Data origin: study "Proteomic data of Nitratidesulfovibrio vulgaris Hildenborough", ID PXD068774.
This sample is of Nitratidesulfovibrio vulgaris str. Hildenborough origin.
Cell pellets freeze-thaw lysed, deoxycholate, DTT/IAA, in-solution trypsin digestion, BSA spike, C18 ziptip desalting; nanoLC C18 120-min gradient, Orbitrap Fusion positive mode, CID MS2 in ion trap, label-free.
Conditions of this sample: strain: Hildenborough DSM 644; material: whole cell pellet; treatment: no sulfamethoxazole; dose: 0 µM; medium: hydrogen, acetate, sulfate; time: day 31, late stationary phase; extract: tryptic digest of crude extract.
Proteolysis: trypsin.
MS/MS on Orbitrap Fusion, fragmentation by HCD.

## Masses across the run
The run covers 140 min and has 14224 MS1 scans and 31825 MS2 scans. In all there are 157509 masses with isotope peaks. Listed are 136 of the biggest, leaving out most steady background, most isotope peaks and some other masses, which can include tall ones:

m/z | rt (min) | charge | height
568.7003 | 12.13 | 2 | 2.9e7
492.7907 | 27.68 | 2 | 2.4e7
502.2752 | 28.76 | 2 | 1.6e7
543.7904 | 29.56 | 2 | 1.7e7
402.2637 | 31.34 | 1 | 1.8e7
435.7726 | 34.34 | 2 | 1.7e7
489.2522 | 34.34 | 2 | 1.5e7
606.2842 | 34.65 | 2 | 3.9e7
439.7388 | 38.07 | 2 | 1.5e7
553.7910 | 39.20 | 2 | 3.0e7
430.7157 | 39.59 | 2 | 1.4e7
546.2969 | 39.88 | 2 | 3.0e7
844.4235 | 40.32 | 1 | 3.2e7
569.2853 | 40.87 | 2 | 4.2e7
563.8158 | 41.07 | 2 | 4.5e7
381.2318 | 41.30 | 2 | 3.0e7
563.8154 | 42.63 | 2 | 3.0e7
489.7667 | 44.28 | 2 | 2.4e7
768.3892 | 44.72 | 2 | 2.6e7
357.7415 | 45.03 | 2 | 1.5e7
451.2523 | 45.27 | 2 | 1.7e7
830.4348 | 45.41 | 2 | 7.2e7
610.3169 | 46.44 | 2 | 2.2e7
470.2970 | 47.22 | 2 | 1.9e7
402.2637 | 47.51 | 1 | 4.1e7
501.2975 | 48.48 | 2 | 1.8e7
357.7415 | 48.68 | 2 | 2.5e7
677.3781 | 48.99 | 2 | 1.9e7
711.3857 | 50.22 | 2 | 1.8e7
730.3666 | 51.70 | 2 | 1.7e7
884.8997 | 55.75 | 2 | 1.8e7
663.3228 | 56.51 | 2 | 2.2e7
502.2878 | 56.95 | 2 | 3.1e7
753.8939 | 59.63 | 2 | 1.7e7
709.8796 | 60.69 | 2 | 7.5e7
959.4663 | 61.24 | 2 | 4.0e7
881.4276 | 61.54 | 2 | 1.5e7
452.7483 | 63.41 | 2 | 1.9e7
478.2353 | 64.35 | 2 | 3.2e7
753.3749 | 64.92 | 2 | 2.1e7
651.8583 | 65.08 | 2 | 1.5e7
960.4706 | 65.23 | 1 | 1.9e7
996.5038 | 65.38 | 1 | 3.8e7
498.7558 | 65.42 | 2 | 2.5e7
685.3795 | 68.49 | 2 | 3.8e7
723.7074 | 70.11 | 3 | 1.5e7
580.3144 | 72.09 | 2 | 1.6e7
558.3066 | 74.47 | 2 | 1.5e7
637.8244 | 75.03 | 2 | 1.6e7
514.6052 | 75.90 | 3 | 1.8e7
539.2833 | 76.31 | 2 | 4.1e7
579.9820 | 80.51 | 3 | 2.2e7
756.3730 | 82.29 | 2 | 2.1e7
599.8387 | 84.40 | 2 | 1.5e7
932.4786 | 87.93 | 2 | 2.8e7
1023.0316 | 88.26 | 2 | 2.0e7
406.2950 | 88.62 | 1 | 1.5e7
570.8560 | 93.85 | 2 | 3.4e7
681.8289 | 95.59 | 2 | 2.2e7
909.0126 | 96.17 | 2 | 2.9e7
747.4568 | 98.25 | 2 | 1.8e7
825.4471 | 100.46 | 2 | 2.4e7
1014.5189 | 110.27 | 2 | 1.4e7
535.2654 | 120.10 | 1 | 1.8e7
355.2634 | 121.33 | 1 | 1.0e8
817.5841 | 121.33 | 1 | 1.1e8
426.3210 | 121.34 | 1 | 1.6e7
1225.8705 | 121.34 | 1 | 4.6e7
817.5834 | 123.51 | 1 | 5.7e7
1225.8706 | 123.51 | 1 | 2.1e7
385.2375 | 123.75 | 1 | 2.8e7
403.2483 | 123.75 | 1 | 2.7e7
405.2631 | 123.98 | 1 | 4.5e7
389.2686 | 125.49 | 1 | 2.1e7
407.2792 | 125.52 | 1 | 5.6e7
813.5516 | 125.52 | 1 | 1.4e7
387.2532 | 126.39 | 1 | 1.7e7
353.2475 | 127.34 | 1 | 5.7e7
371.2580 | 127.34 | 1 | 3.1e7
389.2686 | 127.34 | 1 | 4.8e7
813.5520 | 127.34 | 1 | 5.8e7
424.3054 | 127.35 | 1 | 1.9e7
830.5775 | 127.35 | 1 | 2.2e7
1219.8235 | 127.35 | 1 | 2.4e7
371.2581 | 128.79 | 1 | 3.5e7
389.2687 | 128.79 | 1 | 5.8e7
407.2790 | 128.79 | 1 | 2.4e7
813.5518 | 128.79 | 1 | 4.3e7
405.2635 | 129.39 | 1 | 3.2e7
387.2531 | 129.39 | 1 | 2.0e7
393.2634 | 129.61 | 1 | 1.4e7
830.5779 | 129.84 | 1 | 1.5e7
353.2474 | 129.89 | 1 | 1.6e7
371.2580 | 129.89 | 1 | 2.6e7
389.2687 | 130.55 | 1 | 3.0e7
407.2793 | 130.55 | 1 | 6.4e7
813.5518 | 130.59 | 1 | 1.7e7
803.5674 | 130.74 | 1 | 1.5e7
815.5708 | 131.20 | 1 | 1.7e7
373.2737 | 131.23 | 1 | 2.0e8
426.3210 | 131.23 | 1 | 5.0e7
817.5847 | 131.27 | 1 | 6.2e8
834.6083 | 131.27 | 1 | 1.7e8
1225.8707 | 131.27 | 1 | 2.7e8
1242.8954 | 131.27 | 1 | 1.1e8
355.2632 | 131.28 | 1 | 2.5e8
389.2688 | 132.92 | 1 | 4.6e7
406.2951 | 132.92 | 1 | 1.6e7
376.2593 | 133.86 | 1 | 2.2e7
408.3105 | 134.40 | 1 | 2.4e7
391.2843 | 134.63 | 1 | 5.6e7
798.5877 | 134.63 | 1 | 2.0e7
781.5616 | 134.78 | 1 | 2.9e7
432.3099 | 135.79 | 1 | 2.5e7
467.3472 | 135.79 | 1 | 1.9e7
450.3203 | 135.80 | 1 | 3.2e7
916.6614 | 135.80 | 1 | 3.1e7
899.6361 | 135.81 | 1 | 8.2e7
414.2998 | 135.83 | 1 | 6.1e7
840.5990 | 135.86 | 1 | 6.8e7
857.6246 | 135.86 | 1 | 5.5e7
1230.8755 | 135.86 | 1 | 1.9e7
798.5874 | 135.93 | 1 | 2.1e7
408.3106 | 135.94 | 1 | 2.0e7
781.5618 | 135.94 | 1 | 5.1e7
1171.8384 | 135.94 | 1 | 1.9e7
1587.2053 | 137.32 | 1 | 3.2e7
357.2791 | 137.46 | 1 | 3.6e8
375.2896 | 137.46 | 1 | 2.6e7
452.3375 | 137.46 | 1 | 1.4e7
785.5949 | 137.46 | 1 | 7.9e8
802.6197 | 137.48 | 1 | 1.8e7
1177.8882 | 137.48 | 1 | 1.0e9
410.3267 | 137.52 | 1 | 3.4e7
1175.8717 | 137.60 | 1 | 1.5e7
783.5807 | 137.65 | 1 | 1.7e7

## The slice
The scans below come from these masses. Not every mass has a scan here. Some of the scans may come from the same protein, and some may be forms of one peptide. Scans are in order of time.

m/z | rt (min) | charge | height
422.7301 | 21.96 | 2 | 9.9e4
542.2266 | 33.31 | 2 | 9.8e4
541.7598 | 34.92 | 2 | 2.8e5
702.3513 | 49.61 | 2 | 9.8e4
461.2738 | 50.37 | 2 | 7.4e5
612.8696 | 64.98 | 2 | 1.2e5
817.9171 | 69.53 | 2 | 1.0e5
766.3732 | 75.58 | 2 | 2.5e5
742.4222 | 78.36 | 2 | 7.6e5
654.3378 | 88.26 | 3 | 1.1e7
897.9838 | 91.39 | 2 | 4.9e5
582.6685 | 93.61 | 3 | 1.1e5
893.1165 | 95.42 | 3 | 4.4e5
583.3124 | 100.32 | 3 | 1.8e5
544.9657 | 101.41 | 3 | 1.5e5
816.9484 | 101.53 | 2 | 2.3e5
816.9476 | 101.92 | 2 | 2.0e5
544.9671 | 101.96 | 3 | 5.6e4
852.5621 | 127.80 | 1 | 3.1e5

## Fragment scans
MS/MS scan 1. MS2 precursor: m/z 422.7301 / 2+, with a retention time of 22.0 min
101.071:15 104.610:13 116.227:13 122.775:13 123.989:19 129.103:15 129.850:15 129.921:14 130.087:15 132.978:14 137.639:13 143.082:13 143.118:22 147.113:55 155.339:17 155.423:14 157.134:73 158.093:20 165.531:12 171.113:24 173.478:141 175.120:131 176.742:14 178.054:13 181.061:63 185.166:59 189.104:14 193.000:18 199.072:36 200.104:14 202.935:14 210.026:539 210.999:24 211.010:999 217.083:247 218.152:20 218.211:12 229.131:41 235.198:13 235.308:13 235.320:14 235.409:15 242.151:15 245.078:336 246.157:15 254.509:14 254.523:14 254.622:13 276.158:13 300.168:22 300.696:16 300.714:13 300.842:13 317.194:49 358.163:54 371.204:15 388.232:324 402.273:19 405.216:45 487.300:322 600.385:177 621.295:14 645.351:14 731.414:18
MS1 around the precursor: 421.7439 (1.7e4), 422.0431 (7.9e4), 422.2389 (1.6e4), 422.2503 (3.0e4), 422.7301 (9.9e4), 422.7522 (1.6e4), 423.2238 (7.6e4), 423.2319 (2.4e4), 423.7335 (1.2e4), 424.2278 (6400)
Call: DELVAAAR, 99%
Source protein: Orotate phosphoribosyltransferase (pyrE, Q727B2)
Assignments: 143.082 int(AA) | 143.118 int(VA-CO) | 158.093 y1-NH3 | 171.113 int(VA) | 175.120 y1 | 217.083 a2 | 229.131 y2-NH3 | 242.151 int(VAA) | 245.078 b2 | 246.157 y2 | 300.168 y3-NH3 | 300.696 y6++ | 317.194 y3 | 358.163 b3 | 371.204 y4-NH3 | 388.232 y4 | 487.300 y5 | 600.385 y6

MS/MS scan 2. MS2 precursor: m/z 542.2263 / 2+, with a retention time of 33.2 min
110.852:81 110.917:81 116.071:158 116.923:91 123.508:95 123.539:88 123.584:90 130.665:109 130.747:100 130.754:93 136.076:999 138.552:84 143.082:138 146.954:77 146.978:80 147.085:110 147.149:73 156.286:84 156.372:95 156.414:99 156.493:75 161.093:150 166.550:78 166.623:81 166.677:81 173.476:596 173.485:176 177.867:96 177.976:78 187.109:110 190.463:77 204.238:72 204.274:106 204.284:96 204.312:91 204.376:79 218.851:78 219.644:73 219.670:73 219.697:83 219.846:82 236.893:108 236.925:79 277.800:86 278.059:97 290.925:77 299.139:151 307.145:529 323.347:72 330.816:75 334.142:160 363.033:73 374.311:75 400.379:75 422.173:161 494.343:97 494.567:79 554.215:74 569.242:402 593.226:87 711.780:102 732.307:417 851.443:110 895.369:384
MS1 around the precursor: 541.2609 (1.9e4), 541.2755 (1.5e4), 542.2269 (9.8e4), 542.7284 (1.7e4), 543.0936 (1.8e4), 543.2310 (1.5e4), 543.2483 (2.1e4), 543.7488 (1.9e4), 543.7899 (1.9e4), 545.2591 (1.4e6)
Call: STYYFDC(cam)K, 99%
Source protein: Orotate phosphoribosyltransferase (pyrE, Q727B2)
Assignments: 136.076 imm. Y | 161.093 a2 | 307.145 y2 | 334.142 b3-H2O | 422.173 y3 | 569.242 y4 | 732.307 y5 | 895.369 y6

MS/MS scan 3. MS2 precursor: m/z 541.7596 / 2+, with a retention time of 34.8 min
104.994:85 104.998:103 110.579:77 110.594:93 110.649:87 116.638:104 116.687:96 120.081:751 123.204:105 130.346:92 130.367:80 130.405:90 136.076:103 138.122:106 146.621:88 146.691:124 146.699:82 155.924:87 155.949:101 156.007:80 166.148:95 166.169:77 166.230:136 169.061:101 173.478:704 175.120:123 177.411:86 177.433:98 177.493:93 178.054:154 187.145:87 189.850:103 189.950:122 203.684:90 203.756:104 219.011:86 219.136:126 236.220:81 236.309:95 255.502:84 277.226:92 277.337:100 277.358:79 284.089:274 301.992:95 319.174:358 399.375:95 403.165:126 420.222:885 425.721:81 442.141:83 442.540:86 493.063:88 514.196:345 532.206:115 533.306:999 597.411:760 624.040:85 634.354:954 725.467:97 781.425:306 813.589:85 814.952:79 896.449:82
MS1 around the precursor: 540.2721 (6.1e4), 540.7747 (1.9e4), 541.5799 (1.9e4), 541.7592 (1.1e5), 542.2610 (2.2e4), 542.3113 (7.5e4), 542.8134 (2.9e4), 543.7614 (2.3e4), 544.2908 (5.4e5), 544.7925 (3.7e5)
Call: EGDFTLTSGR, 99%
Source protein: Orotate phosphoribosyltransferase (pyrE, Q727B2)
Assignments: 120.081 imm. F | 169.061 b2-H2O | 175.120 y1 | 284.089 b3-H2O | 319.174 y3 | 420.222 y4 | 532.206 b5-H2O | 533.306 y5 | 634.354 y6 | 781.425 y7 | 896.449 y8

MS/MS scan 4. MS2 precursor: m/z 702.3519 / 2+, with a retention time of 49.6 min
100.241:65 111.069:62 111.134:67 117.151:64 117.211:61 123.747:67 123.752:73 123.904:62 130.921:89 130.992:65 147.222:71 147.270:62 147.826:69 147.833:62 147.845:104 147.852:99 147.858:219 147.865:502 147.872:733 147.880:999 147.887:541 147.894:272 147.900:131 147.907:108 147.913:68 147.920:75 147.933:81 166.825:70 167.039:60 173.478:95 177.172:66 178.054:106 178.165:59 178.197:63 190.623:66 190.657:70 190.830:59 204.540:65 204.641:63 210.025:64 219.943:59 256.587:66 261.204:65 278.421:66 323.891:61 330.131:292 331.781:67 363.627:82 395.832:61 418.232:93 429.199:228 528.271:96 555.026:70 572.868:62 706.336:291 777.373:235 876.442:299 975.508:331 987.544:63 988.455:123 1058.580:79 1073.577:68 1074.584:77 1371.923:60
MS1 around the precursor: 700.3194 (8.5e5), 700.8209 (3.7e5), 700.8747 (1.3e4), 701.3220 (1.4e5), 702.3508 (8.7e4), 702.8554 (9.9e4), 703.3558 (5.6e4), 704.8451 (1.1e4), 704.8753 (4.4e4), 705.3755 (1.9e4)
Call: DDVVVVAGIGC(cam)SGR, 90%
Source protein: Pyruvate ferredoxin oxidoreductase, beta subunit, putative (DVU_1946, Q72AP6)
Assignments: 330.131 b3 | 429.199 b4 | 528.271 b5 | 706.336 y7 | 777.373 y8 | 876.442 y9 | 975.508 y10 | 1074.584 y11

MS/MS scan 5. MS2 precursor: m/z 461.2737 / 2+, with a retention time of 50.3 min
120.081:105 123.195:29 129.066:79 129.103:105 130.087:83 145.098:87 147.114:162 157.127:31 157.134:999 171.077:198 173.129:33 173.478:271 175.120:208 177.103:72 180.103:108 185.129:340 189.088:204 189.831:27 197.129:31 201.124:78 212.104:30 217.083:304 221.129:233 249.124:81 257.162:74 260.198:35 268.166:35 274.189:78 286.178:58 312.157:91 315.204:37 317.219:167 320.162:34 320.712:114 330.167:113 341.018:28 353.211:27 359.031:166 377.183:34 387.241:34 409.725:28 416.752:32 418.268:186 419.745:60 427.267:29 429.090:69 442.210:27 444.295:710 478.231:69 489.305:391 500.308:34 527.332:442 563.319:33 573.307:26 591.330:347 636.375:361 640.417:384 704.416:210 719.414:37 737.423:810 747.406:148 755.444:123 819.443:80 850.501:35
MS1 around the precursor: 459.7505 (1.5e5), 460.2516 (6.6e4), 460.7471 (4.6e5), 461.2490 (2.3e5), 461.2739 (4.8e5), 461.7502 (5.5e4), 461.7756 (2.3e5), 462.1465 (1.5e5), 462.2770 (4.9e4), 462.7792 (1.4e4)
Call: ALTFATGIK, 99%
Source protein: Pyruvate ferredoxin oxidoreductase, beta subunit, putative (DVU_1946, Q72AP6)
Assignments: 120.081 imm. F | 129.103 y1-H2O | 130.087 y1-NH3 | 147.114 y1 | 157.134 a2 | 185.129 b2 | 201.124 y4-NH3++ | 221.129 int(TF-CO) | 249.124 int(TF) | 260.198 y2 | 268.166 b3-H2O | 286.178 b3 | 317.219 y3 | 320.162 int(TFA) | 377.183 int(FATG) | 416.752 y8-H2O++ | 418.268 y4 | 489.305 y5 | 636.375 y6 | 719.414 y7-H2O | 737.423 y7 | 850.501 y8
Another precursor seems to contribute: TDLM(ox)GLVR/2 at m/z 460.75, with 175.120 y1 | 217.083 b2 | 274.189 y2 | 330.167 b3 | 444.295 y4 | 591.330 y5 | 704.416 y6 | 819.443 y7

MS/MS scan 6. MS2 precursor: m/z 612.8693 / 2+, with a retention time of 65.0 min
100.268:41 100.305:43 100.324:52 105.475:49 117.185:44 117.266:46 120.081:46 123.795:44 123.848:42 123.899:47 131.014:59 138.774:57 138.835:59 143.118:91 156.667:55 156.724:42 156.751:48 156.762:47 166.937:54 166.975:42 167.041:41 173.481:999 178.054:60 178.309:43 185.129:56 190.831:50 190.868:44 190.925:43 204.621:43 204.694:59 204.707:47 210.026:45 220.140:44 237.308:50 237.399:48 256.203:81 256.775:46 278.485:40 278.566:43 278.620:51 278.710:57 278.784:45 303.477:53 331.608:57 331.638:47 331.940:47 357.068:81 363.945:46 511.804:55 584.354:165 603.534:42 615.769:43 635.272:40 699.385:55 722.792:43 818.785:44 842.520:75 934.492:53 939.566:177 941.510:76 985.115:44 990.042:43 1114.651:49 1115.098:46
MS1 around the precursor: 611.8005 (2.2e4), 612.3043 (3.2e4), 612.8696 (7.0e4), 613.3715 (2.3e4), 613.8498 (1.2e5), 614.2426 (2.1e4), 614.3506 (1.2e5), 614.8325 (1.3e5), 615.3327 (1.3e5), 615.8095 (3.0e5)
Call: LATPSLVSALPR, 55%
Source protein: ATP-dependent helicase HrpB (hrpB, Q72BU1), if the peptide is right
Assignments: 185.129 b2 | 511.804 y10-H2O++ | 842.520 y8 | 939.566 y9

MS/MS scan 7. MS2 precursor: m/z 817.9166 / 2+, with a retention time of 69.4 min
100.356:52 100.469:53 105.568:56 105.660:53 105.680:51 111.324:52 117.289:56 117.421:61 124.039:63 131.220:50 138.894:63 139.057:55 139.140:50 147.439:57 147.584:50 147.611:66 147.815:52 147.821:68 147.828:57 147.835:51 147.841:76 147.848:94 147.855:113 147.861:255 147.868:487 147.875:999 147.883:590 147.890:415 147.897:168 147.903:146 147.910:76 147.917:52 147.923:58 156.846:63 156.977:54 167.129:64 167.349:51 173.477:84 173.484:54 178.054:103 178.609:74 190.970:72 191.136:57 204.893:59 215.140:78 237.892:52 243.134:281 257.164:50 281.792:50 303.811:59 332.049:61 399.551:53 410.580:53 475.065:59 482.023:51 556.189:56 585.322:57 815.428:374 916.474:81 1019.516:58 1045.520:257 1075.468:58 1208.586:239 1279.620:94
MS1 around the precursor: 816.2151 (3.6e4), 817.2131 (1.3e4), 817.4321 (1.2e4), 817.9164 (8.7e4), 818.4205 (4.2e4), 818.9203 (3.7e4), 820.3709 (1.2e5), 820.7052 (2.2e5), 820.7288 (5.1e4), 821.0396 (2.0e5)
Call: LEIAYETPLEDVSR, 90%
Source protein: Sun protein (sun, Q725R1)
Assignments: 215.140 a2 | 243.134 b2 | 815.428 y7 | 916.474 y8 | 1045.520 y9 | 1208.586 y10 | 1279.620 y11

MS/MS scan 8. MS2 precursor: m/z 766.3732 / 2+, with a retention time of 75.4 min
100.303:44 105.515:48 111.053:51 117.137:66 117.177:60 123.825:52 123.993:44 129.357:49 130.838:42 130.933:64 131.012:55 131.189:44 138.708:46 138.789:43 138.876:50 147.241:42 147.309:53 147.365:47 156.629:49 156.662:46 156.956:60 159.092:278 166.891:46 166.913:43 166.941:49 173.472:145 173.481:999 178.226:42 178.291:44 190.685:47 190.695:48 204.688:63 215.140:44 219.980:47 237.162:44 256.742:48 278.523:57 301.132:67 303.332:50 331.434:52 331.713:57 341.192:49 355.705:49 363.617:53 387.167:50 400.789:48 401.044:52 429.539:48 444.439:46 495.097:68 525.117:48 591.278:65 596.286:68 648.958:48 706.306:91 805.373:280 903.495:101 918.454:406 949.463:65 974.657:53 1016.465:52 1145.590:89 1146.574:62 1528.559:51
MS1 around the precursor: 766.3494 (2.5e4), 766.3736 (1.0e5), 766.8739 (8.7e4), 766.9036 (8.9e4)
Call: EAWNLLVDEEASR, 90%
Source protein: ATP-dependent protease ATPase subunit HslU (hslU, Q72C17)
Assignments: 159.092 imm. W | 387.167 b3 | 591.278 y5 | 596.286 b5-H2O | 706.306 y6 | 805.373 y7 | 918.454 y8 | 1145.590 y10

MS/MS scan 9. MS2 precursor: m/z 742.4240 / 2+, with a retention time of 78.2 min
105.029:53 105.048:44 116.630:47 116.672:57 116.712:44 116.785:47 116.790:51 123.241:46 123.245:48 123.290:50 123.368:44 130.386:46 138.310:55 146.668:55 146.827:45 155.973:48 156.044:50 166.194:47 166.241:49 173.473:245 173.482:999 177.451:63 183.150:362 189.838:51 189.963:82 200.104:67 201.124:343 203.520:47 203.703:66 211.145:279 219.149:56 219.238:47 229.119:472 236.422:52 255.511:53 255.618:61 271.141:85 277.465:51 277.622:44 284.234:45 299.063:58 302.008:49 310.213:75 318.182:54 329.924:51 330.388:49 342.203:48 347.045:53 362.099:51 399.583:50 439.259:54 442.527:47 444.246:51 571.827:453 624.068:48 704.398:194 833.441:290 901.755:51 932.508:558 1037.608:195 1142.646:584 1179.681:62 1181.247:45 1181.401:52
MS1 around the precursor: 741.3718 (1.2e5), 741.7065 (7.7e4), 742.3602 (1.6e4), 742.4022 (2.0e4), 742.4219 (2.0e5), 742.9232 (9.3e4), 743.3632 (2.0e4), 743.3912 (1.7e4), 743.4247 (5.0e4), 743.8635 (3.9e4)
Call: DLLPIVEGSVVNTK, 90%
Source protein: ATP-dependent protease ATPase subunit HslU (hslU, Q72C17)
Assignments: 201.124 a2 | 229.119 b2 | 310.213 int(PIV) | 342.203 b3 | 439.259 b4 | 444.246 y4-NH3 | 571.827 y11++ | 704.398 y7 | 833.441 y8 | 932.508 y9 | 1142.646 y11

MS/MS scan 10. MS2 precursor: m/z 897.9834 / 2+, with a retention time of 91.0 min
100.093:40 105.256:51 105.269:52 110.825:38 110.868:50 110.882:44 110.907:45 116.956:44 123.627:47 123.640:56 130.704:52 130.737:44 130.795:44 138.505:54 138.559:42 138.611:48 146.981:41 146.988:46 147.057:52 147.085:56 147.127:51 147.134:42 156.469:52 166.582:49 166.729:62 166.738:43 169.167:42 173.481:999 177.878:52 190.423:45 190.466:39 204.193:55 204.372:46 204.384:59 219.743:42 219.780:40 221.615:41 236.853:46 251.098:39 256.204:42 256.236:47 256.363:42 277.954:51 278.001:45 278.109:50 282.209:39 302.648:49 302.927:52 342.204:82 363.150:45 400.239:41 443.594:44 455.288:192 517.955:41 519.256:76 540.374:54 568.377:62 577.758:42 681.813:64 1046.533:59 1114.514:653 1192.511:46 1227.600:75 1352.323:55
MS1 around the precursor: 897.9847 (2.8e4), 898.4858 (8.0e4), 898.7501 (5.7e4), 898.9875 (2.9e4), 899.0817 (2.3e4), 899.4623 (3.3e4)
Call: LLDLLLPQSPADGGETR, 90%
Source protein: ATP-dependent protease ATPase subunit HslU (hslU, Q72C17)
Assignments: 342.204 b3 | 455.288 b4 | 519.256 y5 | 540.374 a5 | 568.377 b5 | 1114.514 y11 | 1227.600 y12

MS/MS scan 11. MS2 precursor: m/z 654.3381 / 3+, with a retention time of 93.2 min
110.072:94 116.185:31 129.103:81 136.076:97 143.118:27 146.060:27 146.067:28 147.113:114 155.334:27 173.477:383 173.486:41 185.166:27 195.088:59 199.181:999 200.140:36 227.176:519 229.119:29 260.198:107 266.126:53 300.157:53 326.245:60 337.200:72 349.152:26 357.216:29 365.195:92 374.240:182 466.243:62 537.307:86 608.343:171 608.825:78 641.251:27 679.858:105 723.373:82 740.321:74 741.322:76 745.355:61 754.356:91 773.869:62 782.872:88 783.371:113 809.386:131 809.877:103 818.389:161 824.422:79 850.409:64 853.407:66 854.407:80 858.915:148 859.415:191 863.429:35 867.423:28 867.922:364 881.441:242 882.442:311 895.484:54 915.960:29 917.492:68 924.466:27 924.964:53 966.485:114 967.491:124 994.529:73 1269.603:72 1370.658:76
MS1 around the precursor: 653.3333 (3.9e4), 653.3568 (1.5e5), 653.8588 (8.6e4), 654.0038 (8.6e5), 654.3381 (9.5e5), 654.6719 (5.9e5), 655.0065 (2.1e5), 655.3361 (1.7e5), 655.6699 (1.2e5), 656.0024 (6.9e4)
Call: LLVAGHTC(cam)NLGTDAYNLK isolated at M+1, 90%
Source protein: OmpA family protein (DVU_1422, Q72C62)
Assignments: 110.072 imm. H | 129.103 y1-H2O | 136.076 imm. Y | 147.113 y1 | 195.088 int(GH) | 199.181 a2 | 227.176 b2 | 260.198 y2 | 266.126 int(AGH) | 326.245 b3 | 349.152 int(AYN) | 357.216 y3-NH3 | 365.195 int(VAGH) | 374.240 y3 | 537.307 y4 | 608.343 y5 | 723.373 y6 | 824.422 y7 | 858.915 y16-NH3++ | 859.415 y16-NH3++ iso1 | 863.429 y8-H2O | 867.423 y16++ | 867.922 y16++ iso1 | 881.441 y8 | 882.442 y8 iso1 | 966.485 b9 | 967.491 b9 iso1 | 994.529 y9

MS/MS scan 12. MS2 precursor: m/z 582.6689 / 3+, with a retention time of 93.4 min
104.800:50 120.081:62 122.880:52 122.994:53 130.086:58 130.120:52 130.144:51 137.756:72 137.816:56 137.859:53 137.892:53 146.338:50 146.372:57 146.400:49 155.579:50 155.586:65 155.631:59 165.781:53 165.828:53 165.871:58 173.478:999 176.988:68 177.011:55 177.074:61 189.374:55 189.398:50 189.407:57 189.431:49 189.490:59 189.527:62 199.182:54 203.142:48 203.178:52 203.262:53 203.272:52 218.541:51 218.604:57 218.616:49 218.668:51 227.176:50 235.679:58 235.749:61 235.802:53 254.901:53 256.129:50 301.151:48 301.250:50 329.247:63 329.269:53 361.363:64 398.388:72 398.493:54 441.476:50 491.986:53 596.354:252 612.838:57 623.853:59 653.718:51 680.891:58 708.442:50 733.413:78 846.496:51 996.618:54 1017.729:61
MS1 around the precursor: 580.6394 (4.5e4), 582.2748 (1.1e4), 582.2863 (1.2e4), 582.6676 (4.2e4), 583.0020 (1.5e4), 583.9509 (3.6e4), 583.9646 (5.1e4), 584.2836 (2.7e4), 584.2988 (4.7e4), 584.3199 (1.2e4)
Call: TTALLEASLLHPAPGVR, 90%
Source protein: Sun protein (sun, Q725R1)
Assignments: 256.129 b3-H2O | 596.354 y6 | 623.853 y12++ | 733.413 y7 | 846.496 y8

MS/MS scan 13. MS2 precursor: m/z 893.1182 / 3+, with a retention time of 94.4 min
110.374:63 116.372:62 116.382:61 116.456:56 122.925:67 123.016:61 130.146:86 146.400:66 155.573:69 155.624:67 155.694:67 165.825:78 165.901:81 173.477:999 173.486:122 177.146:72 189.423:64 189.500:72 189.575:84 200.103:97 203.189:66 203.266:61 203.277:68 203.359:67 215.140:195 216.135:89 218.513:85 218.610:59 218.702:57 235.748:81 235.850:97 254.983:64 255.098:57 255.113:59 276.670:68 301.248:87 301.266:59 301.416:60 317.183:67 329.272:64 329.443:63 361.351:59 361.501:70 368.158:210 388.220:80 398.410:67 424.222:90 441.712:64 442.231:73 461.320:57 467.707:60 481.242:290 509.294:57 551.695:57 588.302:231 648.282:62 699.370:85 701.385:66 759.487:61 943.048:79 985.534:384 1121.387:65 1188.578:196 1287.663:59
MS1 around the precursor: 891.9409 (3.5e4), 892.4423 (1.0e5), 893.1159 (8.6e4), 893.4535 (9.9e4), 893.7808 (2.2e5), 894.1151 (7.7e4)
Call: none found

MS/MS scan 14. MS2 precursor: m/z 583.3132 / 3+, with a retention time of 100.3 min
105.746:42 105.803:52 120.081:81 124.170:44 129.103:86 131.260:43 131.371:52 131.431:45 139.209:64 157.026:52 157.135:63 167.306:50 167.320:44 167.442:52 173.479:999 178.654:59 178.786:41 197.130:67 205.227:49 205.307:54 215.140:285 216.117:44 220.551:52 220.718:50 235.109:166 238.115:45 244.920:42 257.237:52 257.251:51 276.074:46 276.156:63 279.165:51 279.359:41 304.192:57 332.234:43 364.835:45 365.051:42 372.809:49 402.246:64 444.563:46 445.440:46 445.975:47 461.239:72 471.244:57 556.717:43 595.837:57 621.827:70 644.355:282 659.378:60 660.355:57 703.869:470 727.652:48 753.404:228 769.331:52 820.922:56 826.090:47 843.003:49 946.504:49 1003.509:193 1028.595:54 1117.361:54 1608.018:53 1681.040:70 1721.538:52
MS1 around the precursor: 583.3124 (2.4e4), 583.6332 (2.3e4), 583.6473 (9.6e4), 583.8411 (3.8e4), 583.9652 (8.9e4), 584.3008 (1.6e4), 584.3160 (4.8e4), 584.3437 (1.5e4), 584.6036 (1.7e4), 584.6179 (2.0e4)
Call: EIVSELDRFVVGQEK, 99%
Source protein: ATP-dependent protease ATPase subunit HslU (hslU, Q72C17)
Assignments: 120.081 imm. F | 129.103 y1-H2O | 215.140 a2 | 276.156 y2 | 461.239 y4 | 595.837 y10++ | 644.355 b11++ | 659.378 y6 | 660.355 y11++ | 703.869 y12++ | 753.404 y13++

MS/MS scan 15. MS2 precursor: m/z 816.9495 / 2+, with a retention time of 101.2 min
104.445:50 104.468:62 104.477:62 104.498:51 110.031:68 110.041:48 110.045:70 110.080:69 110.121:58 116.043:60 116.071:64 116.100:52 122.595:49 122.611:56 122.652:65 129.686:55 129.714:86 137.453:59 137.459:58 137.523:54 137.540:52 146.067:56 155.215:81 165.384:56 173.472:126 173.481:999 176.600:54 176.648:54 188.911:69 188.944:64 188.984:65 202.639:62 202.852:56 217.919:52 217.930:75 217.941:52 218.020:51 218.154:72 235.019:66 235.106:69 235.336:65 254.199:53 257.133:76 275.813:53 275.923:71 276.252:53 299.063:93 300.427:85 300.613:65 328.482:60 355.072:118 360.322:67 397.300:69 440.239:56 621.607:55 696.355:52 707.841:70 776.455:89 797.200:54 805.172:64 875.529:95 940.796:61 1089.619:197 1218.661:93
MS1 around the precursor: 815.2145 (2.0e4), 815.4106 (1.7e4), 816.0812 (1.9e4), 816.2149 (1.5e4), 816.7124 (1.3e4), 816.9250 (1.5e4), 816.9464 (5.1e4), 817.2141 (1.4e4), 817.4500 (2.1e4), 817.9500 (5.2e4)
Call: VAMLEDVVTTGGSLLK, 90%
Source protein: Orotate phosphoribosyltransferase (pyrE, Q727B2)
Assignments: 776.455 y8 | 875.529 y9 | 1089.619 y11 | 1218.661 y12

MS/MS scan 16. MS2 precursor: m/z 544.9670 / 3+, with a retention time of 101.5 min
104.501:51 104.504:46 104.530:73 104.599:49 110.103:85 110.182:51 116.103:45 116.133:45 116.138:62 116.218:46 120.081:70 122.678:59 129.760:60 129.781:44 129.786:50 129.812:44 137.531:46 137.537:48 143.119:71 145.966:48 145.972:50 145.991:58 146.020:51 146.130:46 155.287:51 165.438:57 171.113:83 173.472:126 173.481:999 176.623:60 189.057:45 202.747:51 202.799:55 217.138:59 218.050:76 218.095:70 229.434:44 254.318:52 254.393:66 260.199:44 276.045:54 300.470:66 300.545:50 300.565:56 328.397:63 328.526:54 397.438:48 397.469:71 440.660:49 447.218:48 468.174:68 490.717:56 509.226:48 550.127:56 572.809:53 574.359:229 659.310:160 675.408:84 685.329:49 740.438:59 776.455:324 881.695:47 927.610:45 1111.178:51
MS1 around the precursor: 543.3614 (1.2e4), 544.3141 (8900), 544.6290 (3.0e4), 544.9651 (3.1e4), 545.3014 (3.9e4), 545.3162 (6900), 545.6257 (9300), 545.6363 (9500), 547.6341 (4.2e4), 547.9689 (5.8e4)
Call: VAMLEDVVTTGGSLLK, 90%
Source protein: Orotate phosphoribosyltransferase (pyrE, Q727B2)
Assignments: 143.119 a2 | 171.113 b2 | 260.199 y2 | 574.359 y6 | 659.310 b6 | 675.408 y7 | 776.455 y8

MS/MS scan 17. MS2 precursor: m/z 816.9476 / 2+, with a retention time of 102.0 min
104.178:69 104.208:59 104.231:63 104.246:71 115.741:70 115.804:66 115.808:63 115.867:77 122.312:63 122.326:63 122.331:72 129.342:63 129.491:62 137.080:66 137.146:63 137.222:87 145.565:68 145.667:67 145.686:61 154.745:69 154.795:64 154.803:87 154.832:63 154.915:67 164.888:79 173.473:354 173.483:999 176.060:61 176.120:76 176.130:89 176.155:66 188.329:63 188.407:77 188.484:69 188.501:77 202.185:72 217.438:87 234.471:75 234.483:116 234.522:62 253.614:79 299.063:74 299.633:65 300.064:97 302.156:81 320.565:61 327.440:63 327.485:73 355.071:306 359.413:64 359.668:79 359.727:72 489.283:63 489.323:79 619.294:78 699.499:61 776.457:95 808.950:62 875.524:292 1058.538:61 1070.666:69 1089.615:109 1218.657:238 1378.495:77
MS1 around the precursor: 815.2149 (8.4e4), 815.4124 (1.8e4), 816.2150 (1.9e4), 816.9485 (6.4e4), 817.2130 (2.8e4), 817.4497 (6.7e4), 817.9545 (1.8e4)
The same precursor as scan 15. Recurring here: scan 15's y8, y9, y11 and y12.
Call: VAMLEDVVTTGGSLLK, 90%
Source protein: Orotate phosphoribosyltransferase (pyrE, Q727B2)
Assignments: 302.156 b3 | 776.457 y8 | 875.524 y9 | 1089.615 y11 | 1218.657 y12

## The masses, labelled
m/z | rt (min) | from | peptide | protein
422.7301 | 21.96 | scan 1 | DELVAAAR | pyrE
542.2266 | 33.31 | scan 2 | STYYFDC(cam)K | pyrE
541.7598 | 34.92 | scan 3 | EGDFTLTSGR | pyrE
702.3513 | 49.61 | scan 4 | DDVVVVAGIGC(cam)SGR | Pyruvate ferredoxin oxidoreductase, beta subunit, putative (Q72AP6)
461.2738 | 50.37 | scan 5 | ALTFATGIK | Pyruvate ferredoxin oxidoreductase, beta subunit, putative (Q72AP6)
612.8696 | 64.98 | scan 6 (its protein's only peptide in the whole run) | LATPSLVSALPR (uncertain) | hrpB, if the peptide is right (rests on one peptide)
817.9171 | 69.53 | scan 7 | LEIAYETPLEDVSR | sun
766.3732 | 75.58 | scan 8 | EAWNLLVDEEASR | hslU
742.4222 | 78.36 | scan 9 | DLLPIVEGSVVNTK | hslU
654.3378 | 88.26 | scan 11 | LLVAGHTC(cam)NLGTDAYNLK isolated at M+1 | OmpA family protein (Q72C62)
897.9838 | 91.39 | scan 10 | LLDLLLPQSPADGGETR | hslU
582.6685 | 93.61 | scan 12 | TTALLEASLLHPAPGVR | sun
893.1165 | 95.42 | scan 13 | unknown | -
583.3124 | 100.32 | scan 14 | EIVSELDRFVVGQEK | hslU
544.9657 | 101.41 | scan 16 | VAMLEDVVTTGGSLLK | pyrE
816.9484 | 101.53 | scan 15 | VAMLEDVVTTGGSLLK | pyrE
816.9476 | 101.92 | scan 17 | VAMLEDVVTTGGSLLK | pyrE
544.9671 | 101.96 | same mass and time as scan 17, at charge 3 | VAMLEDVVTTGGSLLK | pyrE
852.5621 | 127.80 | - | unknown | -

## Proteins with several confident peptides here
- Scans 1, 2, 3, 15, 16 and 17: 4 peptides of Orotate phosphoribosyltransferase (pyrE, Q727B2). These scans cover residues 19-28, 30-37, 120-135 and 178-185 of its 186 residues.
- Scans 4 and 5: 2 peptides of Pyruvate ferredoxin oxidoreductase, beta subunit, putative (DVU_1946, Q72AP6). These scans cover residues 47-60 and 77-85 of its 276 residues.
- Scans 7 and 12: 2 peptides of Sun protein (sun, Q725R1). These scans cover residues 202-218 and 483-496 of its 507 residues.
- Scans 8, 9, 10 and 14: 4 peptides of ATP-dependent protease ATPase subunit HslU (hslU, Q72C17). These scans cover residues 8-22, 131-147, 217-229 and 278-291 of its 441 residues.